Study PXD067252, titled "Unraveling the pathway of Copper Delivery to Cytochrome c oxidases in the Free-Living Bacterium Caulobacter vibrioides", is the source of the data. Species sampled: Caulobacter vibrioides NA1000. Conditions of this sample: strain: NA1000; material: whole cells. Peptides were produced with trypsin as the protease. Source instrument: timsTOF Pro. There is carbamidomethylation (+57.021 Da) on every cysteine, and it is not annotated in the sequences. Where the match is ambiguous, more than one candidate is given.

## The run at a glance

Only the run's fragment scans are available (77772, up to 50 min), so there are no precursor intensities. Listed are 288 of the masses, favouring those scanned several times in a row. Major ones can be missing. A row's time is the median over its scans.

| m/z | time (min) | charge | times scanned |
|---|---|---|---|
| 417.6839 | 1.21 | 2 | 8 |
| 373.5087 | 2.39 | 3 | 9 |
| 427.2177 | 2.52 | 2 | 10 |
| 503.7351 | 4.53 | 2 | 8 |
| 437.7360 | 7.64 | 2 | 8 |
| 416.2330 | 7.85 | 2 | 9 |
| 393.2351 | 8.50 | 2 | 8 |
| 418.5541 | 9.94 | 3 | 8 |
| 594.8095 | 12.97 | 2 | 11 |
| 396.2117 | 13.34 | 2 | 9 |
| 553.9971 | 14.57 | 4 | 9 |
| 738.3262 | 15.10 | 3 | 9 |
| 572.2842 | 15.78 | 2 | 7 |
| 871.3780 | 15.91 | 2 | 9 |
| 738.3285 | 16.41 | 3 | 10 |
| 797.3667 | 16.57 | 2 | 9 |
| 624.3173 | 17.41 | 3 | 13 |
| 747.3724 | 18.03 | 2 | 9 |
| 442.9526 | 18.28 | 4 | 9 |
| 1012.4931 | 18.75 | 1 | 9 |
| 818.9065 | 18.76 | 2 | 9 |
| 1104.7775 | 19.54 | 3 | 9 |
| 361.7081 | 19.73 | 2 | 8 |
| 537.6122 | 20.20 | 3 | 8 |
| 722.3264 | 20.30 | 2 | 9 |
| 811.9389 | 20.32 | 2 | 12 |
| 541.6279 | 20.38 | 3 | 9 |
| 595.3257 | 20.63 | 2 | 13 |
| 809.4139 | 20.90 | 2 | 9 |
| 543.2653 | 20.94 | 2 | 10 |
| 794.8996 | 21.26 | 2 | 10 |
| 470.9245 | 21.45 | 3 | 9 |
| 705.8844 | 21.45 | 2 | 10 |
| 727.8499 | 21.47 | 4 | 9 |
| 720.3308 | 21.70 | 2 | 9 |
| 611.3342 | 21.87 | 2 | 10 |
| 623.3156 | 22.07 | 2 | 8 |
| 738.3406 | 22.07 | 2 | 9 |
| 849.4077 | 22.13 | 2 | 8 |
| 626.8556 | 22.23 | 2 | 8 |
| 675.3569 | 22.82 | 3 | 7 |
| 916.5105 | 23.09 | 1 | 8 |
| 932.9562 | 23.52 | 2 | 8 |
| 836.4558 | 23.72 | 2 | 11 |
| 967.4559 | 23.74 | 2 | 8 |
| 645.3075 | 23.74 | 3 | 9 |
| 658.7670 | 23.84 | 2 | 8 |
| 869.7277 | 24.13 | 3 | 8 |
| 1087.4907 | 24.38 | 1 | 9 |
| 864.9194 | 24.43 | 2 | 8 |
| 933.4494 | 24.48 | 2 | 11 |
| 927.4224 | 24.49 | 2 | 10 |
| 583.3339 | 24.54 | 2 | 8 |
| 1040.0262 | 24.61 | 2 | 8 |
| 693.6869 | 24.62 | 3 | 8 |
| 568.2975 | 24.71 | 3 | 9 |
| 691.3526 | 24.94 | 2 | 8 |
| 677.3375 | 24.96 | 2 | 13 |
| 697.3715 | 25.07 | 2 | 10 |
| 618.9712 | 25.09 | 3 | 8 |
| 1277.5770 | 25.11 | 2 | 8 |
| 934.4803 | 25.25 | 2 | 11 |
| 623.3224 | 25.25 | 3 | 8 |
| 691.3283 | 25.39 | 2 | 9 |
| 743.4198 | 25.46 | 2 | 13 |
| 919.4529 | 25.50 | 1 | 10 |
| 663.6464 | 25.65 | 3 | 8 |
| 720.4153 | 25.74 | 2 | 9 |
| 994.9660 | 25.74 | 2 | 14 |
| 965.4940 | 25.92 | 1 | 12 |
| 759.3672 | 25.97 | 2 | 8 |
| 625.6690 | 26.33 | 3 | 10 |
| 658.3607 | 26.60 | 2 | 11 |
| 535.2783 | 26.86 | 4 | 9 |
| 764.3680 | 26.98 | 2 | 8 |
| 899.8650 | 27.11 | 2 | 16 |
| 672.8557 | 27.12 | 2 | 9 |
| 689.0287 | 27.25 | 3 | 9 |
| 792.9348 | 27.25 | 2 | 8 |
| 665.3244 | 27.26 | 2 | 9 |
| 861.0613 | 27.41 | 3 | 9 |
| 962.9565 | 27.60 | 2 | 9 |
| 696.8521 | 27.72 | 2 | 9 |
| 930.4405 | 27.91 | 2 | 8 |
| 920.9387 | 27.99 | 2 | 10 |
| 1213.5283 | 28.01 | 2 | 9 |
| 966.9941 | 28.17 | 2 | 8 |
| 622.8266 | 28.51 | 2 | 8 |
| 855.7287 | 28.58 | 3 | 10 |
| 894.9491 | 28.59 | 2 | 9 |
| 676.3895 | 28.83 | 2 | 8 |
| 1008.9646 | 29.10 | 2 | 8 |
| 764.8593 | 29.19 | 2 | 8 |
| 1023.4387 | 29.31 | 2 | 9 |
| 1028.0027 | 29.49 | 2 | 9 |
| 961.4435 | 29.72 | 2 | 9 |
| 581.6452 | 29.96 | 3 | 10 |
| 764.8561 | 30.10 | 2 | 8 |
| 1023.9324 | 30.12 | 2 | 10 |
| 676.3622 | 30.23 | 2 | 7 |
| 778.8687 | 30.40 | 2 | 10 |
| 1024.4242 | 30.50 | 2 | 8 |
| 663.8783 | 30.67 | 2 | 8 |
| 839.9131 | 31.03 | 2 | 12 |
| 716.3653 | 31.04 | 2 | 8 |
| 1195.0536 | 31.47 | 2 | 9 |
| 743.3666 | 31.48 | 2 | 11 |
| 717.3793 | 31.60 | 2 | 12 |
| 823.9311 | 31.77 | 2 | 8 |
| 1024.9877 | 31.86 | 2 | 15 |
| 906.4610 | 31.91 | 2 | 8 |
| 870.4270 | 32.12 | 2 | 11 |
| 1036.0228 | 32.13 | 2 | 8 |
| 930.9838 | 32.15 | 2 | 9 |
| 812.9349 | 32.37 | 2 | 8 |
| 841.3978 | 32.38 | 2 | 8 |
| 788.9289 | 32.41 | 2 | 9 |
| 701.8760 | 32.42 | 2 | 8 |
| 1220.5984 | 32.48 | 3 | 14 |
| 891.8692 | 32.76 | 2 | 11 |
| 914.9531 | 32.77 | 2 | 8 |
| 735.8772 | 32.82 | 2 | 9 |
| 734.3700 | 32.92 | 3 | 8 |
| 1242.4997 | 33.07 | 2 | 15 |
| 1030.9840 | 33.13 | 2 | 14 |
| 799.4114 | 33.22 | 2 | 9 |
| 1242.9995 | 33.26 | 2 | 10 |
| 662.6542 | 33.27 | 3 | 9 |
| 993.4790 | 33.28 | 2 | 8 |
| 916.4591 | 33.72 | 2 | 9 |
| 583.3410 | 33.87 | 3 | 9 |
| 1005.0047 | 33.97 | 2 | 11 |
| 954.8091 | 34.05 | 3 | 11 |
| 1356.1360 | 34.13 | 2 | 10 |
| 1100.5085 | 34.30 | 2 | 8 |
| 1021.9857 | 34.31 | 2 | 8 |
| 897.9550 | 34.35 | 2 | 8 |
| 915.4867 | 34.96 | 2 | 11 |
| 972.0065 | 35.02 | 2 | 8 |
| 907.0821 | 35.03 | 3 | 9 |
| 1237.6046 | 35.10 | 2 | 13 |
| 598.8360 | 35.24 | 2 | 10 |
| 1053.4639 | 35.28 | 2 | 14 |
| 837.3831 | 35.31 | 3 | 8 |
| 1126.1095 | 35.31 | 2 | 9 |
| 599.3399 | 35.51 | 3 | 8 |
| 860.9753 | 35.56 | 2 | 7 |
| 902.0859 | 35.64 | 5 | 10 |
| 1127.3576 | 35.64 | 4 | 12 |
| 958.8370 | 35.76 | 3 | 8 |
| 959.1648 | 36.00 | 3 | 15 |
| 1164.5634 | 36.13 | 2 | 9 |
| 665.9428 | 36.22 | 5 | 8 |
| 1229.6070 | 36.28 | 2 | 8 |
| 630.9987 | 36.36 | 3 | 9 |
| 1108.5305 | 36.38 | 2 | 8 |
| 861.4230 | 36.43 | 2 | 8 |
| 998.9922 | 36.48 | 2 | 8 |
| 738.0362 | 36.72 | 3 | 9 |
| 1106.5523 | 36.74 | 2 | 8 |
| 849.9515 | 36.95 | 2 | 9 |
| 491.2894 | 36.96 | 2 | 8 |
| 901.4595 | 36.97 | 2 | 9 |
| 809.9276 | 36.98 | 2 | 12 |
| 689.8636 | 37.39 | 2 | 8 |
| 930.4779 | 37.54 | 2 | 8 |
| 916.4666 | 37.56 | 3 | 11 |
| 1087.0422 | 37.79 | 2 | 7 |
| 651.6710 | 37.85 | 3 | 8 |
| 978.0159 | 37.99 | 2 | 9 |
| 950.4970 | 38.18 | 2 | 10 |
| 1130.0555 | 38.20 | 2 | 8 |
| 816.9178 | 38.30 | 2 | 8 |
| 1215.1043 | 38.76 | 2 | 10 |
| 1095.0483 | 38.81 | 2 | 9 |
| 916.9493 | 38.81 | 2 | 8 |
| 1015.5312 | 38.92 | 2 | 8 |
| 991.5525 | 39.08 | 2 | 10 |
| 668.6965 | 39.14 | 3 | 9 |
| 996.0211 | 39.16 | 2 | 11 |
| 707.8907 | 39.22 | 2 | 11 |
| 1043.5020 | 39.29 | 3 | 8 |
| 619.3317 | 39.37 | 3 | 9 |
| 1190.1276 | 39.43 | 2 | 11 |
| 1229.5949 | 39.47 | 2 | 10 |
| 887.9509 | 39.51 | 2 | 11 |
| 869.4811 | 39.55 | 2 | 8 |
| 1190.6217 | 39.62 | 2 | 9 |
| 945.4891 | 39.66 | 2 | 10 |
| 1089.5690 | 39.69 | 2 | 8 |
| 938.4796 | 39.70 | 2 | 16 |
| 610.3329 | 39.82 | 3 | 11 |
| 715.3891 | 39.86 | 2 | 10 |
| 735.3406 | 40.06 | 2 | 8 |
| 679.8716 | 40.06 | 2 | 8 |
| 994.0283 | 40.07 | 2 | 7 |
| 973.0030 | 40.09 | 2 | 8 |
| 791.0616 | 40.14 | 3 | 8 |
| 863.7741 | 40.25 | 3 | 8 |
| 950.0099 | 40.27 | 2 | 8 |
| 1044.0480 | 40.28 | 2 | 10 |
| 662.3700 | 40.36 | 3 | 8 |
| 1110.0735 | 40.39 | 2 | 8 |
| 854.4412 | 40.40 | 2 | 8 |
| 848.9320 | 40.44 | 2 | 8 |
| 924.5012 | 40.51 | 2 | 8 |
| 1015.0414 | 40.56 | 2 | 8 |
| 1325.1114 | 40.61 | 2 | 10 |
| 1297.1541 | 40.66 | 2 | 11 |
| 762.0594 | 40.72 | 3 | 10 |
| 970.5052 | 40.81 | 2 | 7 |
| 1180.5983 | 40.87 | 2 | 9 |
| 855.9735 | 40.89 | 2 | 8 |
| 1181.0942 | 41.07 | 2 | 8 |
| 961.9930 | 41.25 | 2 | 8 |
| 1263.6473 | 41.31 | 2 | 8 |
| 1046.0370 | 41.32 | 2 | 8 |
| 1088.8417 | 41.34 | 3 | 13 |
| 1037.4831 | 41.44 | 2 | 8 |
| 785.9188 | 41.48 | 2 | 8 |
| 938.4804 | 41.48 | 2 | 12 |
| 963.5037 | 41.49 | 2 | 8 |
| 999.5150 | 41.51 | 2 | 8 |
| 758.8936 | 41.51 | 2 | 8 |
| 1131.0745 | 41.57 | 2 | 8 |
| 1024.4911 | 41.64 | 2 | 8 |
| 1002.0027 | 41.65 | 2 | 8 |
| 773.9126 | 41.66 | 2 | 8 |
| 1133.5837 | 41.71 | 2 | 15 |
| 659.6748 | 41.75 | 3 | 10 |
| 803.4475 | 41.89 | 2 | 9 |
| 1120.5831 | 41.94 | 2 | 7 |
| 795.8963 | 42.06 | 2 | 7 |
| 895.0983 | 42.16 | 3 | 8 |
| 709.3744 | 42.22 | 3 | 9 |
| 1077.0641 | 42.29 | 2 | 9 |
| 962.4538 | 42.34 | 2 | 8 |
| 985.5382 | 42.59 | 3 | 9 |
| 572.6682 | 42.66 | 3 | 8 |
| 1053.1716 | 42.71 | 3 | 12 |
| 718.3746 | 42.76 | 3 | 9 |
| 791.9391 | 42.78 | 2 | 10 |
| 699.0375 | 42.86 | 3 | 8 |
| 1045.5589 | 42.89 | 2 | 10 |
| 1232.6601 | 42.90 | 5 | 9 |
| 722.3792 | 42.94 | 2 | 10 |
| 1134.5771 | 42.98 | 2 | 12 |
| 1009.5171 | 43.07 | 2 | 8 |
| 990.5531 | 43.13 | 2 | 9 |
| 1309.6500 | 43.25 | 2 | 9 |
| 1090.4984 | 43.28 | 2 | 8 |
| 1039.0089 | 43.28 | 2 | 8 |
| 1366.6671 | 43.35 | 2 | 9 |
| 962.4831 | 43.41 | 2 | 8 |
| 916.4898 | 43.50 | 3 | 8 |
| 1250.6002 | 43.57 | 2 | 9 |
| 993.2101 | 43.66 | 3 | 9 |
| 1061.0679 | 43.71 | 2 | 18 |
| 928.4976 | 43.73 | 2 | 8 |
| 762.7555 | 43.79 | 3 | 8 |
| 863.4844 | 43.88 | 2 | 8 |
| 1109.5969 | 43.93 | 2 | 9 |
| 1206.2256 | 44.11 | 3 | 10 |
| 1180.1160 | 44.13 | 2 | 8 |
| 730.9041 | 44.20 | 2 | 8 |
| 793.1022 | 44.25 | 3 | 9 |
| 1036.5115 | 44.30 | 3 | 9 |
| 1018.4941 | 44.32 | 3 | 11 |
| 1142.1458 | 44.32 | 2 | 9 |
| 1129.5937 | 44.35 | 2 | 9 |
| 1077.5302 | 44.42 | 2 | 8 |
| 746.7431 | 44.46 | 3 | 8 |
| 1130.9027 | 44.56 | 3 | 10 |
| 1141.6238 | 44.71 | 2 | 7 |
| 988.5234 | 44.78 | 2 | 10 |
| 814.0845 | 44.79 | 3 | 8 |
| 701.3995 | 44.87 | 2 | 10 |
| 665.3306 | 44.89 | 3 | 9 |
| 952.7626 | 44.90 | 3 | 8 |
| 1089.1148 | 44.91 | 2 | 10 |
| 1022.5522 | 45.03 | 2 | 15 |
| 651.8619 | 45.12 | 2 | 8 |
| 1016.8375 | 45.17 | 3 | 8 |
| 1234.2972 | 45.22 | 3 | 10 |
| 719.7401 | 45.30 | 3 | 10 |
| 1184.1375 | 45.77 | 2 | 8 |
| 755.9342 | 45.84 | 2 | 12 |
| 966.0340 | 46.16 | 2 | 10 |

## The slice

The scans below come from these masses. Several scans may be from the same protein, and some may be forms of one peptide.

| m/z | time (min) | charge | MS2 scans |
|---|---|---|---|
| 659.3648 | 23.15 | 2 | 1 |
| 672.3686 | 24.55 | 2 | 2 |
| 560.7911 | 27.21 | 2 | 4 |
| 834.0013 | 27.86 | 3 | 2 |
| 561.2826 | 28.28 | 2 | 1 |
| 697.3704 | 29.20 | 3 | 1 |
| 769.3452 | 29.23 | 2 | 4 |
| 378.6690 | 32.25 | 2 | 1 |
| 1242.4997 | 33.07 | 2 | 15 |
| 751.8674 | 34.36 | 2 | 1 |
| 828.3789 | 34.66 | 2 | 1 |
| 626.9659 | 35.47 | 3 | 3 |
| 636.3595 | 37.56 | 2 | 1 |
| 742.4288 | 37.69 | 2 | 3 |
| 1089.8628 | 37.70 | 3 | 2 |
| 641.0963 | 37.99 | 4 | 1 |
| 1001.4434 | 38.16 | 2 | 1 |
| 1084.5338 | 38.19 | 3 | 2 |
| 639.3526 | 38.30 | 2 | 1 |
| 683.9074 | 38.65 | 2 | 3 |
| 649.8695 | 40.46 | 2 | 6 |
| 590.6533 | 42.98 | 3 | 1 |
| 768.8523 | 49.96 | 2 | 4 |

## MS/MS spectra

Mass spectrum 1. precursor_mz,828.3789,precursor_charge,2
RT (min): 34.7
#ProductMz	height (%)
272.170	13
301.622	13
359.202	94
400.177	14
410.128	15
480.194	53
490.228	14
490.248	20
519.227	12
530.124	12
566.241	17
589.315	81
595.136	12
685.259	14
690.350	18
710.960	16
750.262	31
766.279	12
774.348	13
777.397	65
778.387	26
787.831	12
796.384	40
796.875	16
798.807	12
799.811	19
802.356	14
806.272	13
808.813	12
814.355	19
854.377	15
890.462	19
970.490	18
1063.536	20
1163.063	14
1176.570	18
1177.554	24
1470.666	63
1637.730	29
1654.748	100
Ranked matches:
1) NAFM[+15.9949]NGDISTVMSPR, probability 0.99
Fragment annotation: 272.170 y2+; 359.202 y3+; 480.194 b4+; 490.248 y4+; 589.315 y5+; 690.350 y6+; 766.279 b7+; 777.397 y7+; 890.462 y8+; 1176.570 y11+; 1470.666 y13+

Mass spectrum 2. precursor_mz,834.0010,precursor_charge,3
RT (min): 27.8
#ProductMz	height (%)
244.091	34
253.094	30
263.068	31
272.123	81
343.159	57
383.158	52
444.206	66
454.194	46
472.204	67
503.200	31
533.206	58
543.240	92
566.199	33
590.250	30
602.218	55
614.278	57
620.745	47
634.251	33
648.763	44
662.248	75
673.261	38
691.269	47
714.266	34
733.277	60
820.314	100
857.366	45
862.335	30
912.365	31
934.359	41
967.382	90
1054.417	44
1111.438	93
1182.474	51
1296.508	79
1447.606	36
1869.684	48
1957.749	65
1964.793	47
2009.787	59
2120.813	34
Ranked matches:
1) AAEAEAAQDM[+15.9949]AEGGAGSFEGDHYEA, probability 0.99
Fragment annotation: 244.091 internal-QD; 253.094 internal-DH; 263.068 internal-DM[+15.9949]; 272.123 b3+; 343.159 b4+; 454.194 b5-H2O+; 472.204 b5+; 543.240 b6+; 614.278 b7+; 634.251 y5+; 648.763 y13++; 673.261 y6-H2O+; 691.269 y6+; 820.314 y7+; 857.366 b9+; 967.382 y8+; 1054.417 y9+; 1111.438 y10+; 1182.474 y11+; 1296.508 y13+; 1869.684 y18-NH3+; 1957.749 y19+; 1964.793 y20-CH4SO+

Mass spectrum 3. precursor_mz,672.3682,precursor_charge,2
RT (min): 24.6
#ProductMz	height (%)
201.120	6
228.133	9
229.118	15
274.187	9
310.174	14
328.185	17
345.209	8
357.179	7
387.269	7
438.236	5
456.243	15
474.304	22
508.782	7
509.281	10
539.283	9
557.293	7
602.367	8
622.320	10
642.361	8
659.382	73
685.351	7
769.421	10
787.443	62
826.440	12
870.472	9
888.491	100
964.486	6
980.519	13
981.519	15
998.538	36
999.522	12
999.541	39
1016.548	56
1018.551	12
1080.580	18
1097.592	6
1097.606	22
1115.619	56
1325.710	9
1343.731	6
Ranked matches:
1) EVVQTQGQSLVR, probability 0.99
Fragment annotation: 201.120 a2+; 228.133 internal-VQ; 229.118 b2+; 274.187 y2+; 310.174 b3-H2O+; 328.185 b3+; 387.269 y3+; 438.236 b4-H2O+; 456.243 b4+; 474.304 y4+; 508.782 y9++; 539.283 b5-H2O+; 557.293 b5+; 602.367 y5+; 642.361 y6-NH3+; 659.382 y6+; 685.351 b6+; 769.421 y7-H2O+; 787.443 y7+; 870.472 y8-H2O+; 888.491 y8+; 998.538 y9-H2O+; 999.522 y9-NH3+; 999.541 y9-H2O+ isotope; 1016.548 y9+; 1097.606 y10-H2O+; 1115.619 y10+; 1343.731 parent+

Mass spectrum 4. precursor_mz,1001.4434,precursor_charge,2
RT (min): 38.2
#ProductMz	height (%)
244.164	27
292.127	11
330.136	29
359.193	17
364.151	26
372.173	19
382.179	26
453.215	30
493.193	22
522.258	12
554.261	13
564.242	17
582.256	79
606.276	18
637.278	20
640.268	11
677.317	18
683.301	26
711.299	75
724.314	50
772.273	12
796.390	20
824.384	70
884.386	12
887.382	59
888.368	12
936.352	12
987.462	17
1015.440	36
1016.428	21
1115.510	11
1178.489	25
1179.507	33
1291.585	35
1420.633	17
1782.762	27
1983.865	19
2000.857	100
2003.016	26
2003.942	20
Ranked matches:
1) FAYAEEIYQYSDYDPK, probability 0.99
Fragment annotation: 244.164 y2+; 292.127 internal-YQ; 359.193 y3+; 364.151 internal-YAE; 382.179 b3+; 453.215 b4+; 493.193 internal-YAEE; 522.258 y4+; 554.261 a5+; 564.242 b5-H2O+; 582.256 b5+; 637.278 y5+; 683.301 a6+; 711.299 b6+; 724.314 y6+; 796.390 a7+; 824.384 b7+; 887.382 y7+; 987.462 b8+; 1015.440 y8+; 1115.510 b9+; 1178.489 y9+; 1291.585 y10+; 1420.633 y11+

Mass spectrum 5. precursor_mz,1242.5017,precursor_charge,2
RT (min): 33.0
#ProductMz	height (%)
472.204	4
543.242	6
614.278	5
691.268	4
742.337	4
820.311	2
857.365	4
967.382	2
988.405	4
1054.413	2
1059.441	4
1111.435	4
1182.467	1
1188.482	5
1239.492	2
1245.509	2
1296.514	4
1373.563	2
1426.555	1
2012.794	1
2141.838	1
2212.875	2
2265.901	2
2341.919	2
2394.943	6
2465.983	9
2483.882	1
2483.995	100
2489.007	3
Relative to scan 2, the neutral mass is about 15.99 Da lighter. Shared peaks include scan 2's b9+, y6+, y7+, y8+, y9+, y10+, y11+ and y13+.
Ranked matches:
1) AAEAEAAQDMAEGGAGSFEGDHYEA, probability 0.99
Fragment annotation: 472.204 b5+; 543.242 b6+; 614.278 b7+; 691.268 y6+; 742.337 b8+; 820.311 y7+; 857.365 b9+; 967.382 y8+; 988.405 b10+; 1054.413 y9+; 1059.441 b11+; 1111.435 y10+; 1182.467 y11+; 1188.482 b12+; 1239.492 y12+; 1245.509 b13+; 1296.514 y13+; 1373.563 b15+; 2012.794 y20+; 2141.838 y21+; 2212.875 y22+; 2265.901 b23+; 2341.919 y23+; 2394.943 b24+; 2483.995 parent+

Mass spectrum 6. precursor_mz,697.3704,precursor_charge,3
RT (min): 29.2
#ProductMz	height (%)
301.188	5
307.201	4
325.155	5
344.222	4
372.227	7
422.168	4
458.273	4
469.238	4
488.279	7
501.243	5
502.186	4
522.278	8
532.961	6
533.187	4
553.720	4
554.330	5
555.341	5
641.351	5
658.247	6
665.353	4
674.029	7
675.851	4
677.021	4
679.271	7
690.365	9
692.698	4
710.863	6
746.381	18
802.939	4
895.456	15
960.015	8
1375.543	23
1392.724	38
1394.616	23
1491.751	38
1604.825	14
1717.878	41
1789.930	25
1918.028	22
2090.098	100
Ranked matches:
1) ATKANLATFEAQRAEIEAR, probability 0.90
Fragment annotation: 301.188 b3+; 372.227 b4+; 469.238 b5-NH3+; 488.279 y4+; 522.278 y9++; 710.863 y12++; 746.381 y13++; 895.456 y16++; 1491.751 y13+; 1604.825 y14+; 1789.930 y16+; 1918.028 y17+; 2090.098 parent+

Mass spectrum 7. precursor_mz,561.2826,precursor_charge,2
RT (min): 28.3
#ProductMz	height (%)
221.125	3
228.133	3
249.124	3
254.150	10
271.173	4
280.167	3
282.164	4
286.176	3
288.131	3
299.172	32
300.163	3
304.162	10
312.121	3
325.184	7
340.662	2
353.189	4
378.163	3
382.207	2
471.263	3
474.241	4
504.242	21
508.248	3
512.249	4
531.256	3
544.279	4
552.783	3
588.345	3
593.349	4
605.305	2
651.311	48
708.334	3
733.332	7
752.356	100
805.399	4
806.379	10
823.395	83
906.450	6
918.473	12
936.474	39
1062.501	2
Ranked matches:
1) ANLATFEAQ[+0.9840]R, probability 0.99
Fragment annotation: 228.133 internal-NL; 249.124 internal-TF; 286.176 internal-LAT; 299.172 b3+; 304.162 y2+; 504.242 y4+; 651.311 y5+; 752.356 y6+; 823.395 y7+; 918.473 y8-H2O+; 936.474 y8+

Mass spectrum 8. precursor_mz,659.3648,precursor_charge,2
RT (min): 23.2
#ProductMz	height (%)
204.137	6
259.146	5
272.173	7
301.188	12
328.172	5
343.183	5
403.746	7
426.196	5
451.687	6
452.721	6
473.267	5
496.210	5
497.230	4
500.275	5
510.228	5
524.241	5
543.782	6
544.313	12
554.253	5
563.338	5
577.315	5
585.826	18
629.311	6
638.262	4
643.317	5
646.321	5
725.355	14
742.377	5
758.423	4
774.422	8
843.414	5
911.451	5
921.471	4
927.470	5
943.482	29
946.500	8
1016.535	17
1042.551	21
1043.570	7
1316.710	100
Ranked matches:
1) FKVGENVATAPGK, probability 0.99
Fragment annotation: 204.137 y2+; 259.146 b2-NH3+; 301.188 y3+; 473.267 y5+; 500.275 b10-H2O++; 544.313 y6+; 577.315 y12-NH3++; 585.826 y12++; 774.422 b7+; 943.482 y10+; 946.500 b9+; 1042.551 y11+

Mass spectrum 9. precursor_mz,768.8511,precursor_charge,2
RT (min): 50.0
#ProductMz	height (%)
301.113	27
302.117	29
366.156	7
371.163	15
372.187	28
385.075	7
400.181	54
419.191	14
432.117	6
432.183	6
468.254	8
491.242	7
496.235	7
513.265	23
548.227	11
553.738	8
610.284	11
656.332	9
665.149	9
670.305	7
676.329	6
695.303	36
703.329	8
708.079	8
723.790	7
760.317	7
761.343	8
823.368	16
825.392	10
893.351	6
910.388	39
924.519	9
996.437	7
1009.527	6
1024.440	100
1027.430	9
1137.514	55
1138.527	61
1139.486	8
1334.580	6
Ranked matches:
1) GENVINSQFEEDR, probability 0.99
Fragment annotation: 301.113 b3+; 372.187 a4+; 400.181 b4+; 419.191 y3+; 496.235 b5-NH3+; 513.265 b5+; 548.227 y4+; 610.284 b6-NH3+; 695.303 y5+; 823.368 y6+; 893.351 y7-NH3+; 910.388 y7+; 1024.440 y8+; 1137.514 y9+; 1138.527 y9+ isotope

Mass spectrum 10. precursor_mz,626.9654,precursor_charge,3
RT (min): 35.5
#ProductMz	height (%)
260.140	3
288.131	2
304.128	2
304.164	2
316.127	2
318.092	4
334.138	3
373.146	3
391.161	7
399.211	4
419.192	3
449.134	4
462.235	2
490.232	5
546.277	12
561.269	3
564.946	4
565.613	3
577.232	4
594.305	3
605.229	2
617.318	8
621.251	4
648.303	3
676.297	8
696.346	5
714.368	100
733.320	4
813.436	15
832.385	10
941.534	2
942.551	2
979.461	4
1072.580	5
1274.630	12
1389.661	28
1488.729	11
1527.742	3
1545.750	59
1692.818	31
Ranked matches:
1) DAFGVDSDMKVPAFSHR, probability 0.99
Fragment annotation: 304.164 internal-FGV; 316.127 b3-H2O+; 318.092 internal-DSD; 334.138 b3+; 373.146 b4-H2O+; 391.161 b4+; 399.211 y3+; 419.192 internal-FGVD; 449.134 internal-DSDM; 462.235 a5+; 490.232 b5+; 546.277 y4+; 564.946 y15+++; 594.305 y10++; 617.318 y5+; 714.368 y6+; 813.436 y7+; 941.534 y8+; 1072.580 y9+; 1274.630 y11+; 1389.661 y12+; 1488.729 y13+; 1527.742 y14-H2O+; 1545.750 y14+; 1692.818 y15+

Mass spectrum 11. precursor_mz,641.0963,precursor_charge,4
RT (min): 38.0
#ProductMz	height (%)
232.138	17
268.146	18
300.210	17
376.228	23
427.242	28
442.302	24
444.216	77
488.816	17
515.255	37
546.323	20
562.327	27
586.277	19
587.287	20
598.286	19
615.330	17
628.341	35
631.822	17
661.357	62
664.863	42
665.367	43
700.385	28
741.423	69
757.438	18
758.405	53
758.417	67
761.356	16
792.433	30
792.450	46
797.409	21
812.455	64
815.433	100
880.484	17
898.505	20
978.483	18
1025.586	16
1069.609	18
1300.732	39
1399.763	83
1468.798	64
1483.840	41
Ranked matches:
1) LGDKGDKLFTGPVAIAYGPDAVSAAK, probability 0.90
Fragment annotation: 546.323 y6+; 586.277 b6+; 615.330 b12++; 661.357 y7+; 664.863 b13++; 665.367 b13++ isotope; 700.385 b14++; 758.405 y8+; 792.450 b16++; 797.409 y9-H2O+; 815.433 y9+; 978.483 y10+; 1399.763 b14+; 1468.798 y16-H2O+

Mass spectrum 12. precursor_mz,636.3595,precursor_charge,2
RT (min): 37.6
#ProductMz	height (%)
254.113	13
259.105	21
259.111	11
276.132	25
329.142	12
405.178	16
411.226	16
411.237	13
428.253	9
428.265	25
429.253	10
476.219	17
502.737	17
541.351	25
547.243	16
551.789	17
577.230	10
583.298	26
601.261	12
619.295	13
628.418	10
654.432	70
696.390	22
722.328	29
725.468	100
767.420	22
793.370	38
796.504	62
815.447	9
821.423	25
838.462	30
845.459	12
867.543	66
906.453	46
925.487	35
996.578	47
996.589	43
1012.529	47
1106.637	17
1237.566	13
Ranked matches:
1) FQEAAALLPGVR, probability 0.99
Fragment annotation: 259.111 b2-NH3+; 276.132 b2+; 405.178 b3+; 411.237 y4-NH3+; 428.265 y4+; 476.219 b4+; 541.351 y5+; 547.243 b5+; 601.261 b6-NH3+; 654.432 y6+; 725.468 y7+; 796.504 y8+; 867.543 y9+; 996.589 y10+; 1106.637 y11-H2O+

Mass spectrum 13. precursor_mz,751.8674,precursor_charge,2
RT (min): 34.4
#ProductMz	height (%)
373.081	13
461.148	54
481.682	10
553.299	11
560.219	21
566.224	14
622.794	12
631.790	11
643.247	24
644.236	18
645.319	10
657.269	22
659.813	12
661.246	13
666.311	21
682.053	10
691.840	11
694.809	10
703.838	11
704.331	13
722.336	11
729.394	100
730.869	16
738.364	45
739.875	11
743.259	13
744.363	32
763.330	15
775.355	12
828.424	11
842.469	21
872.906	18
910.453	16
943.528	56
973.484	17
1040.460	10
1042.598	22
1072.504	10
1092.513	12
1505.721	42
Ranked matches:
1) DCNAVTLPDTLQR, probability 0.90
Fragment annotation: 373.081 b3-NH3+; 461.148 b4+; 560.219 b5+; 644.236 b6-NH3+; 729.394 y6+; 943.528 y8+; 1042.598 y9+

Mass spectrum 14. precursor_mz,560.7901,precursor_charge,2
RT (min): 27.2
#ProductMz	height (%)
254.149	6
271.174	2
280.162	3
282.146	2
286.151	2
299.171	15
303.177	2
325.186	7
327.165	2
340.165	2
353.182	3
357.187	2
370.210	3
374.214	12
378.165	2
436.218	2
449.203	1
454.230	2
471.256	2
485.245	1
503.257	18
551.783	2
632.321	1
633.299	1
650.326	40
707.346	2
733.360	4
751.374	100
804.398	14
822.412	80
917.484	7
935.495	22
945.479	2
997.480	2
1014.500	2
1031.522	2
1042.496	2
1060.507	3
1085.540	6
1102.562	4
Relative to scan 7, the neutral mass is about 0.98 Da lighter. Shared peaks include that scan's b3+. Shifted by that mass: scan 7's y2+ to 303.177, y4+ to 503.257, y5+ to 650.326, y6+ to 751.374, y7+ to 822.412.
Ranked matches:
1) ANLATFEAQR, probability 0.99
Fragment annotation: 271.174 a3+; 282.146 b3-NH3+; 286.151 y2-NH3+; 299.171 b3+; 303.177 y2+; 353.182 b4-NH3+; 357.187 y3-NH3+; 370.210 b4+; 374.214 y3+; 378.165 internal-TFE; 449.203 internal-ATFE; 454.230 b5-NH3+; 471.256 b5+; 485.245 y4-H2O+; 503.257 y4+; 551.783 parent-H2O++; 632.321 y5-H2O+; 633.299 y5-NH3+; 650.326 y5+; 733.360 y6-H2O+; 751.374 y6+; 804.398 y7-H2O+; 822.412 y7+; 917.484 y8-H2O+; 935.495 y8+; 1031.522 y9-H2O+

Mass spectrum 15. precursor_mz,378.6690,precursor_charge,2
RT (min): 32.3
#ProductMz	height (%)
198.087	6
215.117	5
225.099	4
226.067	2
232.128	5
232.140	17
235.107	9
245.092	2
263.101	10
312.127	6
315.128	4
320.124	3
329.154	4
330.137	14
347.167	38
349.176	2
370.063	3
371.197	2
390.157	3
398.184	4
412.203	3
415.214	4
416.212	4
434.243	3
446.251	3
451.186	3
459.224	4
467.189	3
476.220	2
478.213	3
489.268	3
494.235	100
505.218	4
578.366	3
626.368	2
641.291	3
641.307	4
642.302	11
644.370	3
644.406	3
Ranked matches: not identified

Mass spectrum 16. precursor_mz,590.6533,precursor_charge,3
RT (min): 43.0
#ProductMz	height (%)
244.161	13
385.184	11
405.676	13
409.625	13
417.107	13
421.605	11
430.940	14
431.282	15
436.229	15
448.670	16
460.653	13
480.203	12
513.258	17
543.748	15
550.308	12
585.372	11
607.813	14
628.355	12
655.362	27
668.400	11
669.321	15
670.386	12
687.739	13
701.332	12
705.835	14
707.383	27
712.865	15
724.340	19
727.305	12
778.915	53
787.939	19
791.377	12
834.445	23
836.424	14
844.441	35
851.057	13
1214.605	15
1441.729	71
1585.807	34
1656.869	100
Ranked matches:
1) ITIDLDALAHNYAALR, probability 0.90
Fragment annotation: 436.229 internal-LAHN; 550.308 y10++; 607.813 y11++; 655.362 y12-H2O++; 707.383 y6+; 712.865 y13-H2O++; 844.441 y7+; 1214.605 y11+; 1656.869 y15+

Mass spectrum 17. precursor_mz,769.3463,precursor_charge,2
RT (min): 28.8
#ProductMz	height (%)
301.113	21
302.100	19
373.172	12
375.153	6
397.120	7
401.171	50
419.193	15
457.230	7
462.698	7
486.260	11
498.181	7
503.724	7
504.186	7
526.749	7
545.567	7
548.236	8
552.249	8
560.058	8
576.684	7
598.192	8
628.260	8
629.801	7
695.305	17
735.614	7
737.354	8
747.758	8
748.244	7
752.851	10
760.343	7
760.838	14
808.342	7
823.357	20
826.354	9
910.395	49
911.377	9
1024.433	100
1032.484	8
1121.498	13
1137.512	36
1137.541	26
Against scan 9, the neutral mass is about 0.99 Da heavier. The peaks in common include that scan's y3+, y4+, y5+, y6+, y7+, y8+ and y9+. Shifted by that mass: scan 9's b3+ to 302.100, b4+ to 401.171.
Ranked matches:
1) GEN[+0.9840]VINSQFEEDR, probability 0.90
Fragment annotation: 302.100 b3+; 373.172 a4+; 401.171 b4+; 419.193 y3+; 457.230 internal-EN[+0.9840]VI; 503.724 y8-H2O++; 548.236 y4+; 695.305 y5+; 760.343 parent-H2O++; 760.838 parent-NH3++; 823.357 y6+; 826.354 b8-NH3+; 910.395 y7+; 1024.433 y8+; 1137.512 y9+

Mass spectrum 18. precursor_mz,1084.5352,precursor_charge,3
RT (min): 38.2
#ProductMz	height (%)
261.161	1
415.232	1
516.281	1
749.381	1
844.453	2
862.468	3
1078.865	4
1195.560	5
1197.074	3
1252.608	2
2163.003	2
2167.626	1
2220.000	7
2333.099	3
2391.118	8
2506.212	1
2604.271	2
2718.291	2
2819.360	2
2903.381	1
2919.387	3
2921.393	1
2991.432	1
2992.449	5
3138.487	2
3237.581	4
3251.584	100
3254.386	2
Ranked matches:
1) LFATTNTIGLGDTTGLYHGTQQINQGQMDR, probability 0.90
Fragment annotation: 261.161 b2+; 415.232 b4-H2O+; 516.281 b5-H2O+; 749.381 b7+; 844.453 b8-H2O+; 862.468 b8+; 1078.865 parent-NH3+++; 1195.560 y22++; 2163.003 y19+; 2220.000 y20+; 2333.099 y21+; 2604.271 y24+; 2718.291 y25+; 2819.360 y26+; 2903.381 y27-NH3+; 2991.432 y28+; 3138.487 y29+; 3251.584 parent+

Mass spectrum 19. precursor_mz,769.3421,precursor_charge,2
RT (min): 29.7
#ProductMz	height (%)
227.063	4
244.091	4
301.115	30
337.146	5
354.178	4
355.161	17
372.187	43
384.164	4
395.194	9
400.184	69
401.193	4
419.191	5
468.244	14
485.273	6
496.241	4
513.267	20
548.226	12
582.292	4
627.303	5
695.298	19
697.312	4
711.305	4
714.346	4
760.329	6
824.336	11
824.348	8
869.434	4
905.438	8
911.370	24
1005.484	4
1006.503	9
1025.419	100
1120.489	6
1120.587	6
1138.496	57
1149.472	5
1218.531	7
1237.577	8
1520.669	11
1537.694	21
Same precursor as scan 17. A modification may sit on another residue here, which would move the fragments between the two sites. Recurring here: scan 17's y3+, y4+ and y5+.
Ranked matches:
1) GENVINSQ[+0.9840]FEEDR, probability 0.99
Fragment annotation: 244.091 internal-EN; 301.115 b3+; 372.187 a4+; 400.184 b4+; 419.191 y3+; 485.273 a5+; 496.241 b5-NH3+; 513.267 b5+; 548.226 y4+; 627.303 b6+; 695.298 y5+; 697.312 b7-NH3+; 714.346 b7+; 760.329 parent-H2O++; 824.348 y6+; 911.370 y7+; 1025.419 y8+; 1120.489 y9-H2O+; 1138.496 y9+; 1237.577 y10+

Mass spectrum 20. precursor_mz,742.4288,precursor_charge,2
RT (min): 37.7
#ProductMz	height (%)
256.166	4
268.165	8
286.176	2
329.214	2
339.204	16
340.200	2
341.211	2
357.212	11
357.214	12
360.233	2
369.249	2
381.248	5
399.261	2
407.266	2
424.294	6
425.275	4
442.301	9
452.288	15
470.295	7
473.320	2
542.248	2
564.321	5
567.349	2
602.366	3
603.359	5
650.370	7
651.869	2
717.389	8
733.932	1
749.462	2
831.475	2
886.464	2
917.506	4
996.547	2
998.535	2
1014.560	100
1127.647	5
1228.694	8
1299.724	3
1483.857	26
Ranked matches:
1) ALATLPSLDELRGK, probability 0.99
Fragment annotation: 256.166 b3+; 268.165 internal-LAT-H2O; 286.176 internal-LAT; 339.204 b4-H2O+; 357.214 b4+; 360.233 y3+; 399.261 internal-LATL; 442.301 a5+; 452.288 b5-H2O+; 470.295 b5+; 473.320 y4+; 542.248 internal-PSLDE; 564.321 y10++; 567.349 b6+; 602.366 y5+; 650.370 y12++; 717.389 y6+; 749.462 b8-H2O+; 917.506 y8+; 996.547 y9-H2O+; 1014.560 y9+; 1127.647 y10+; 1228.694 y11+; 1299.724 y12+; 1483.857 parent+

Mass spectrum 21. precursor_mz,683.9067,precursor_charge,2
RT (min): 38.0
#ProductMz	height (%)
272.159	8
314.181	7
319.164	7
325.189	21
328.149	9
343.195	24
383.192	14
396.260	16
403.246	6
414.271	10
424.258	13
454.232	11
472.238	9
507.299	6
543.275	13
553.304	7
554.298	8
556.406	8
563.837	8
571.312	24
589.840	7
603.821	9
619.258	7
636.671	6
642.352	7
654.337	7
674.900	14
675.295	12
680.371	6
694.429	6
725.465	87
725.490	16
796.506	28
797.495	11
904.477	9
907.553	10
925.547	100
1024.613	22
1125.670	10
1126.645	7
Ranked matches:
1) AVATVEAPILQVR, probability 0.90
Fragment annotation: 272.159 internal-VAT; 325.189 b4-H2O+; 343.195 b4+; 424.258 b5-H2O+; 553.304 b6-H2O+; 571.312 b6+; 589.840 y11-H2O++; 642.352 b7+; 674.900 parent-H2O++; 725.465 y6+; 796.506 y7+; 907.553 y8-H2O+; 925.547 y8+; 1024.613 y9+; 1125.670 y10+

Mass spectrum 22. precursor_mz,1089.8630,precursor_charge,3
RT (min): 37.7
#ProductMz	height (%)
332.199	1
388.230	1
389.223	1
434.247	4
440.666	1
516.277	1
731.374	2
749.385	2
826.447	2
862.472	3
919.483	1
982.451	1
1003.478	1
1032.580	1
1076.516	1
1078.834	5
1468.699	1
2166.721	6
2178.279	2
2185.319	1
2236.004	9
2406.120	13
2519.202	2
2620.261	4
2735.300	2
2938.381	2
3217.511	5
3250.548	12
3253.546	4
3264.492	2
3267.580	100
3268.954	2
Against scan 18, the neutral mass is about 15.98 Da heavier. Shared peaks include that scan's b7+ and b8+. Shifted by that mass: that scan's y20+ to 2236.004, y24+ to 2620.261.
Ranked matches:
1) LFATTNTIGLGDTTGLYHGTQQINQGQM[+15.9949]DR, probability 0.60
2) something else, probability 0.40
Fragment annotation: 332.199 b3+; 516.277 b5-H2O+; 731.374 b7-H2O+; 749.385 b7+; 862.472 b8+; 919.483 b9+; 1032.580 b10+; 1468.699 y27++; 2236.004 y20+; 2406.120 y22+; 2519.202 y23+; 2620.261 y24+; 3267.580 parent+

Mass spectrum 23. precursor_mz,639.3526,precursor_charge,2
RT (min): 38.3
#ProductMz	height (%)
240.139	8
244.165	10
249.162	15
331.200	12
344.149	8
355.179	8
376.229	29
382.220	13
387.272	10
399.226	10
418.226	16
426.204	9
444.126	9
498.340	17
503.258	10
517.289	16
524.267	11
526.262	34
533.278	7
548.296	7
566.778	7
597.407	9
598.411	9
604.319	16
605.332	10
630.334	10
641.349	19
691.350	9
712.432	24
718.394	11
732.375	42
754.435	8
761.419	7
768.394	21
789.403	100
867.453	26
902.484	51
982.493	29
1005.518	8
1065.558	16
Ranked matches:
1) VLYLGQSVGWR, probability 0.99
Fragment annotation: 376.229 b3+; 418.226 y3+; 517.289 y4+; 524.267 y9-H2O++; 533.278 y9++; 604.319 y5+; 732.375 y6+; 761.419 b7+; 789.403 y7+; 902.484 y8+; 1065.558 y9+

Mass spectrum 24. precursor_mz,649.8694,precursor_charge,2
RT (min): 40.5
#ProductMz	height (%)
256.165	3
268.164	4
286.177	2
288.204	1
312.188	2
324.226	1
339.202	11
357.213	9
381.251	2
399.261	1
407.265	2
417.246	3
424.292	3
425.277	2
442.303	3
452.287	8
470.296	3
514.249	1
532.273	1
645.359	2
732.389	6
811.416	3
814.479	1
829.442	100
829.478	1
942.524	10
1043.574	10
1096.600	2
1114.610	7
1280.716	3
Against scan 20, the neutral mass is about 185.12 Da lighter. Recurring here: that scan's b3+, b4+ and b5+. Shifted by that mass: that scan's y4+ to 288.204 (y2+ here), y5+ to 417.246 (y3+ here), y6+ to 532.273 (y4+ here), y8+ to 732.389 (y6+ here), y9+ to 829.442 (y7+ here).
Ranked matches:
1) ALATLPSLDELR, probability 0.99
Fragment annotation: 256.165 b3+; 268.164 internal-LAT-H2O; 286.177 internal-LAT; 288.204 y2+; 339.202 b4-H2O+; 357.213 b4+; 399.261 internal-LATL; 417.246 y3+; 442.303 a5+; 452.287 b5-H2O+; 470.296 b5+; 532.273 y4+; 645.359 y5+; 732.389 y6+; 829.442 y7+; 942.524 y8+; 1043.574 y9+; 1096.600 y10-H2O+; 1114.610 y10+

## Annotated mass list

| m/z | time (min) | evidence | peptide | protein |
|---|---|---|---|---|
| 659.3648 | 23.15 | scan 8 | FKVGENVATAPGK | Poly(3-hydroxyalkanoate) polymerase (A0A0H3C9D4) |
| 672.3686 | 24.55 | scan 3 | EVVQTQGQSLVR | Poly(3-hydroxyalkanoate) polymerase (A0A0H3C9D4) |
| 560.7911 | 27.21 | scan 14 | ANLATFEAQR | rplI |
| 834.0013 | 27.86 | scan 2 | AAEAEAAQDM[+15.9949]AEGGAGSFEGDHYEA | rplI |
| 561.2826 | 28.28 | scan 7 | ANLATFEAQ[+0.9840]R | rplI |
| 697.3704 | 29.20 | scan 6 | ATKANLATFEAQRAEIEAR | rplI |
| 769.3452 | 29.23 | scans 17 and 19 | GENVINSQ[+0.9840]FEEDR | rplI |
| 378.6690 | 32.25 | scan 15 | no label | - |
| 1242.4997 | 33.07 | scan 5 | AAEAEAAQDMAEGGAGSFEGDHYEA | rplI |
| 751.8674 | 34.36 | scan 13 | DCNAVTLPDTLQR | Tryptophan halogenase superfamily protein (A0A0H3C6Y9) |
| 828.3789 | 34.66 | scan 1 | NAFM[+15.9949]NGDISTVMSPR | Cobaltochelatase subunit CobS (A0A0H3CCB1) |
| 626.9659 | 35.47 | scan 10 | DAFGVDSDMKVPAFSHR | Cobaltochelatase subunit CobS (A0A0H3CCB1) |
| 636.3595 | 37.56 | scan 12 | FQEAAALLPGVR | alr |
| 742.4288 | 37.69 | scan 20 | ALATLPSLDELRGK | rplJ |
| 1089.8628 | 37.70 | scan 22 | LFATTNTIGLGDTTGLYHGTQQINQGQM[+15.9949]DR (uncertain) | Cobaltochelatase subunit CobS (A0A0H3CCB1), if the peptide is right |
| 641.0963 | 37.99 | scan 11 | LGDKGDKLFTGPVAIAYGPDAVSAAK | rplJ |
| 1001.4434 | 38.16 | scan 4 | FAYAEEIYQYSDYDPK | Glycosyl hydrolase (A0A0H3C8Z0) |
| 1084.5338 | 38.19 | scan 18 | LFATTNTIGLGDTTGLYHGTQQINQGQMDR | Cobaltochelatase subunit CobS (A0A0H3CCB1) |
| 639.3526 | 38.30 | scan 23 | VLYLGQSVGWR | Glycosyl hydrolase (A0A0H3C8Z0) |
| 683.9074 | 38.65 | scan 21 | AVATVEAPILQVR | alr |
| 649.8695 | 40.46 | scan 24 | ALATLPSLDELR | rplJ |
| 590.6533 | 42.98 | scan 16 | ITIDLDALAHNYAALR | alr |
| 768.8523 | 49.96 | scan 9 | GENVINSQFEEDR | rplI |

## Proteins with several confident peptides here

- Scans 1, 10 and 18: 3 peptides of Cobaltochelatase subunit CobS (CCNA_03115, A0A0H3CCB1). These scans cover residues 27-43, 188-217 and 264-278 of its 336 residues. Scan 22 may belong here too.
- Scans 2, 5, 6, 7, 9, 14, 17 and 19: 4 peptides of Large ribosomal subunit protein bL9 (rplI, B8GVN4). These scans cover residues 39-57 and 157-194 of its 194 residues.
- Scans 3 and 8: 2 peptides of Poly(3-hydroxyalkanoate) polymerase (CCNA_01444, A0A0H3C9D4). These scans cover residues 253-264 and 290-302 of its 672 residues.
- Scans 4 and 23: 2 peptides of Glycosyl hydrolase (CCNA_02102, A0A0H3C8Z0). These scans cover residues 30-40 and 179-194 of its 347 residues.
- Scans 11, 20 and 24: 3 peptides of Large ribosomal subunit protein uL10 (rplJ, B8GZW1). These scans cover residues 66-91 and 123-136 of its 172 residues.
- Scans 12, 16 and 21: 3 peptides of Alanine racemase (alr, Q9A7Q9). These scans cover residues 9-24, 183-194 and 235-247 of its 364 residues.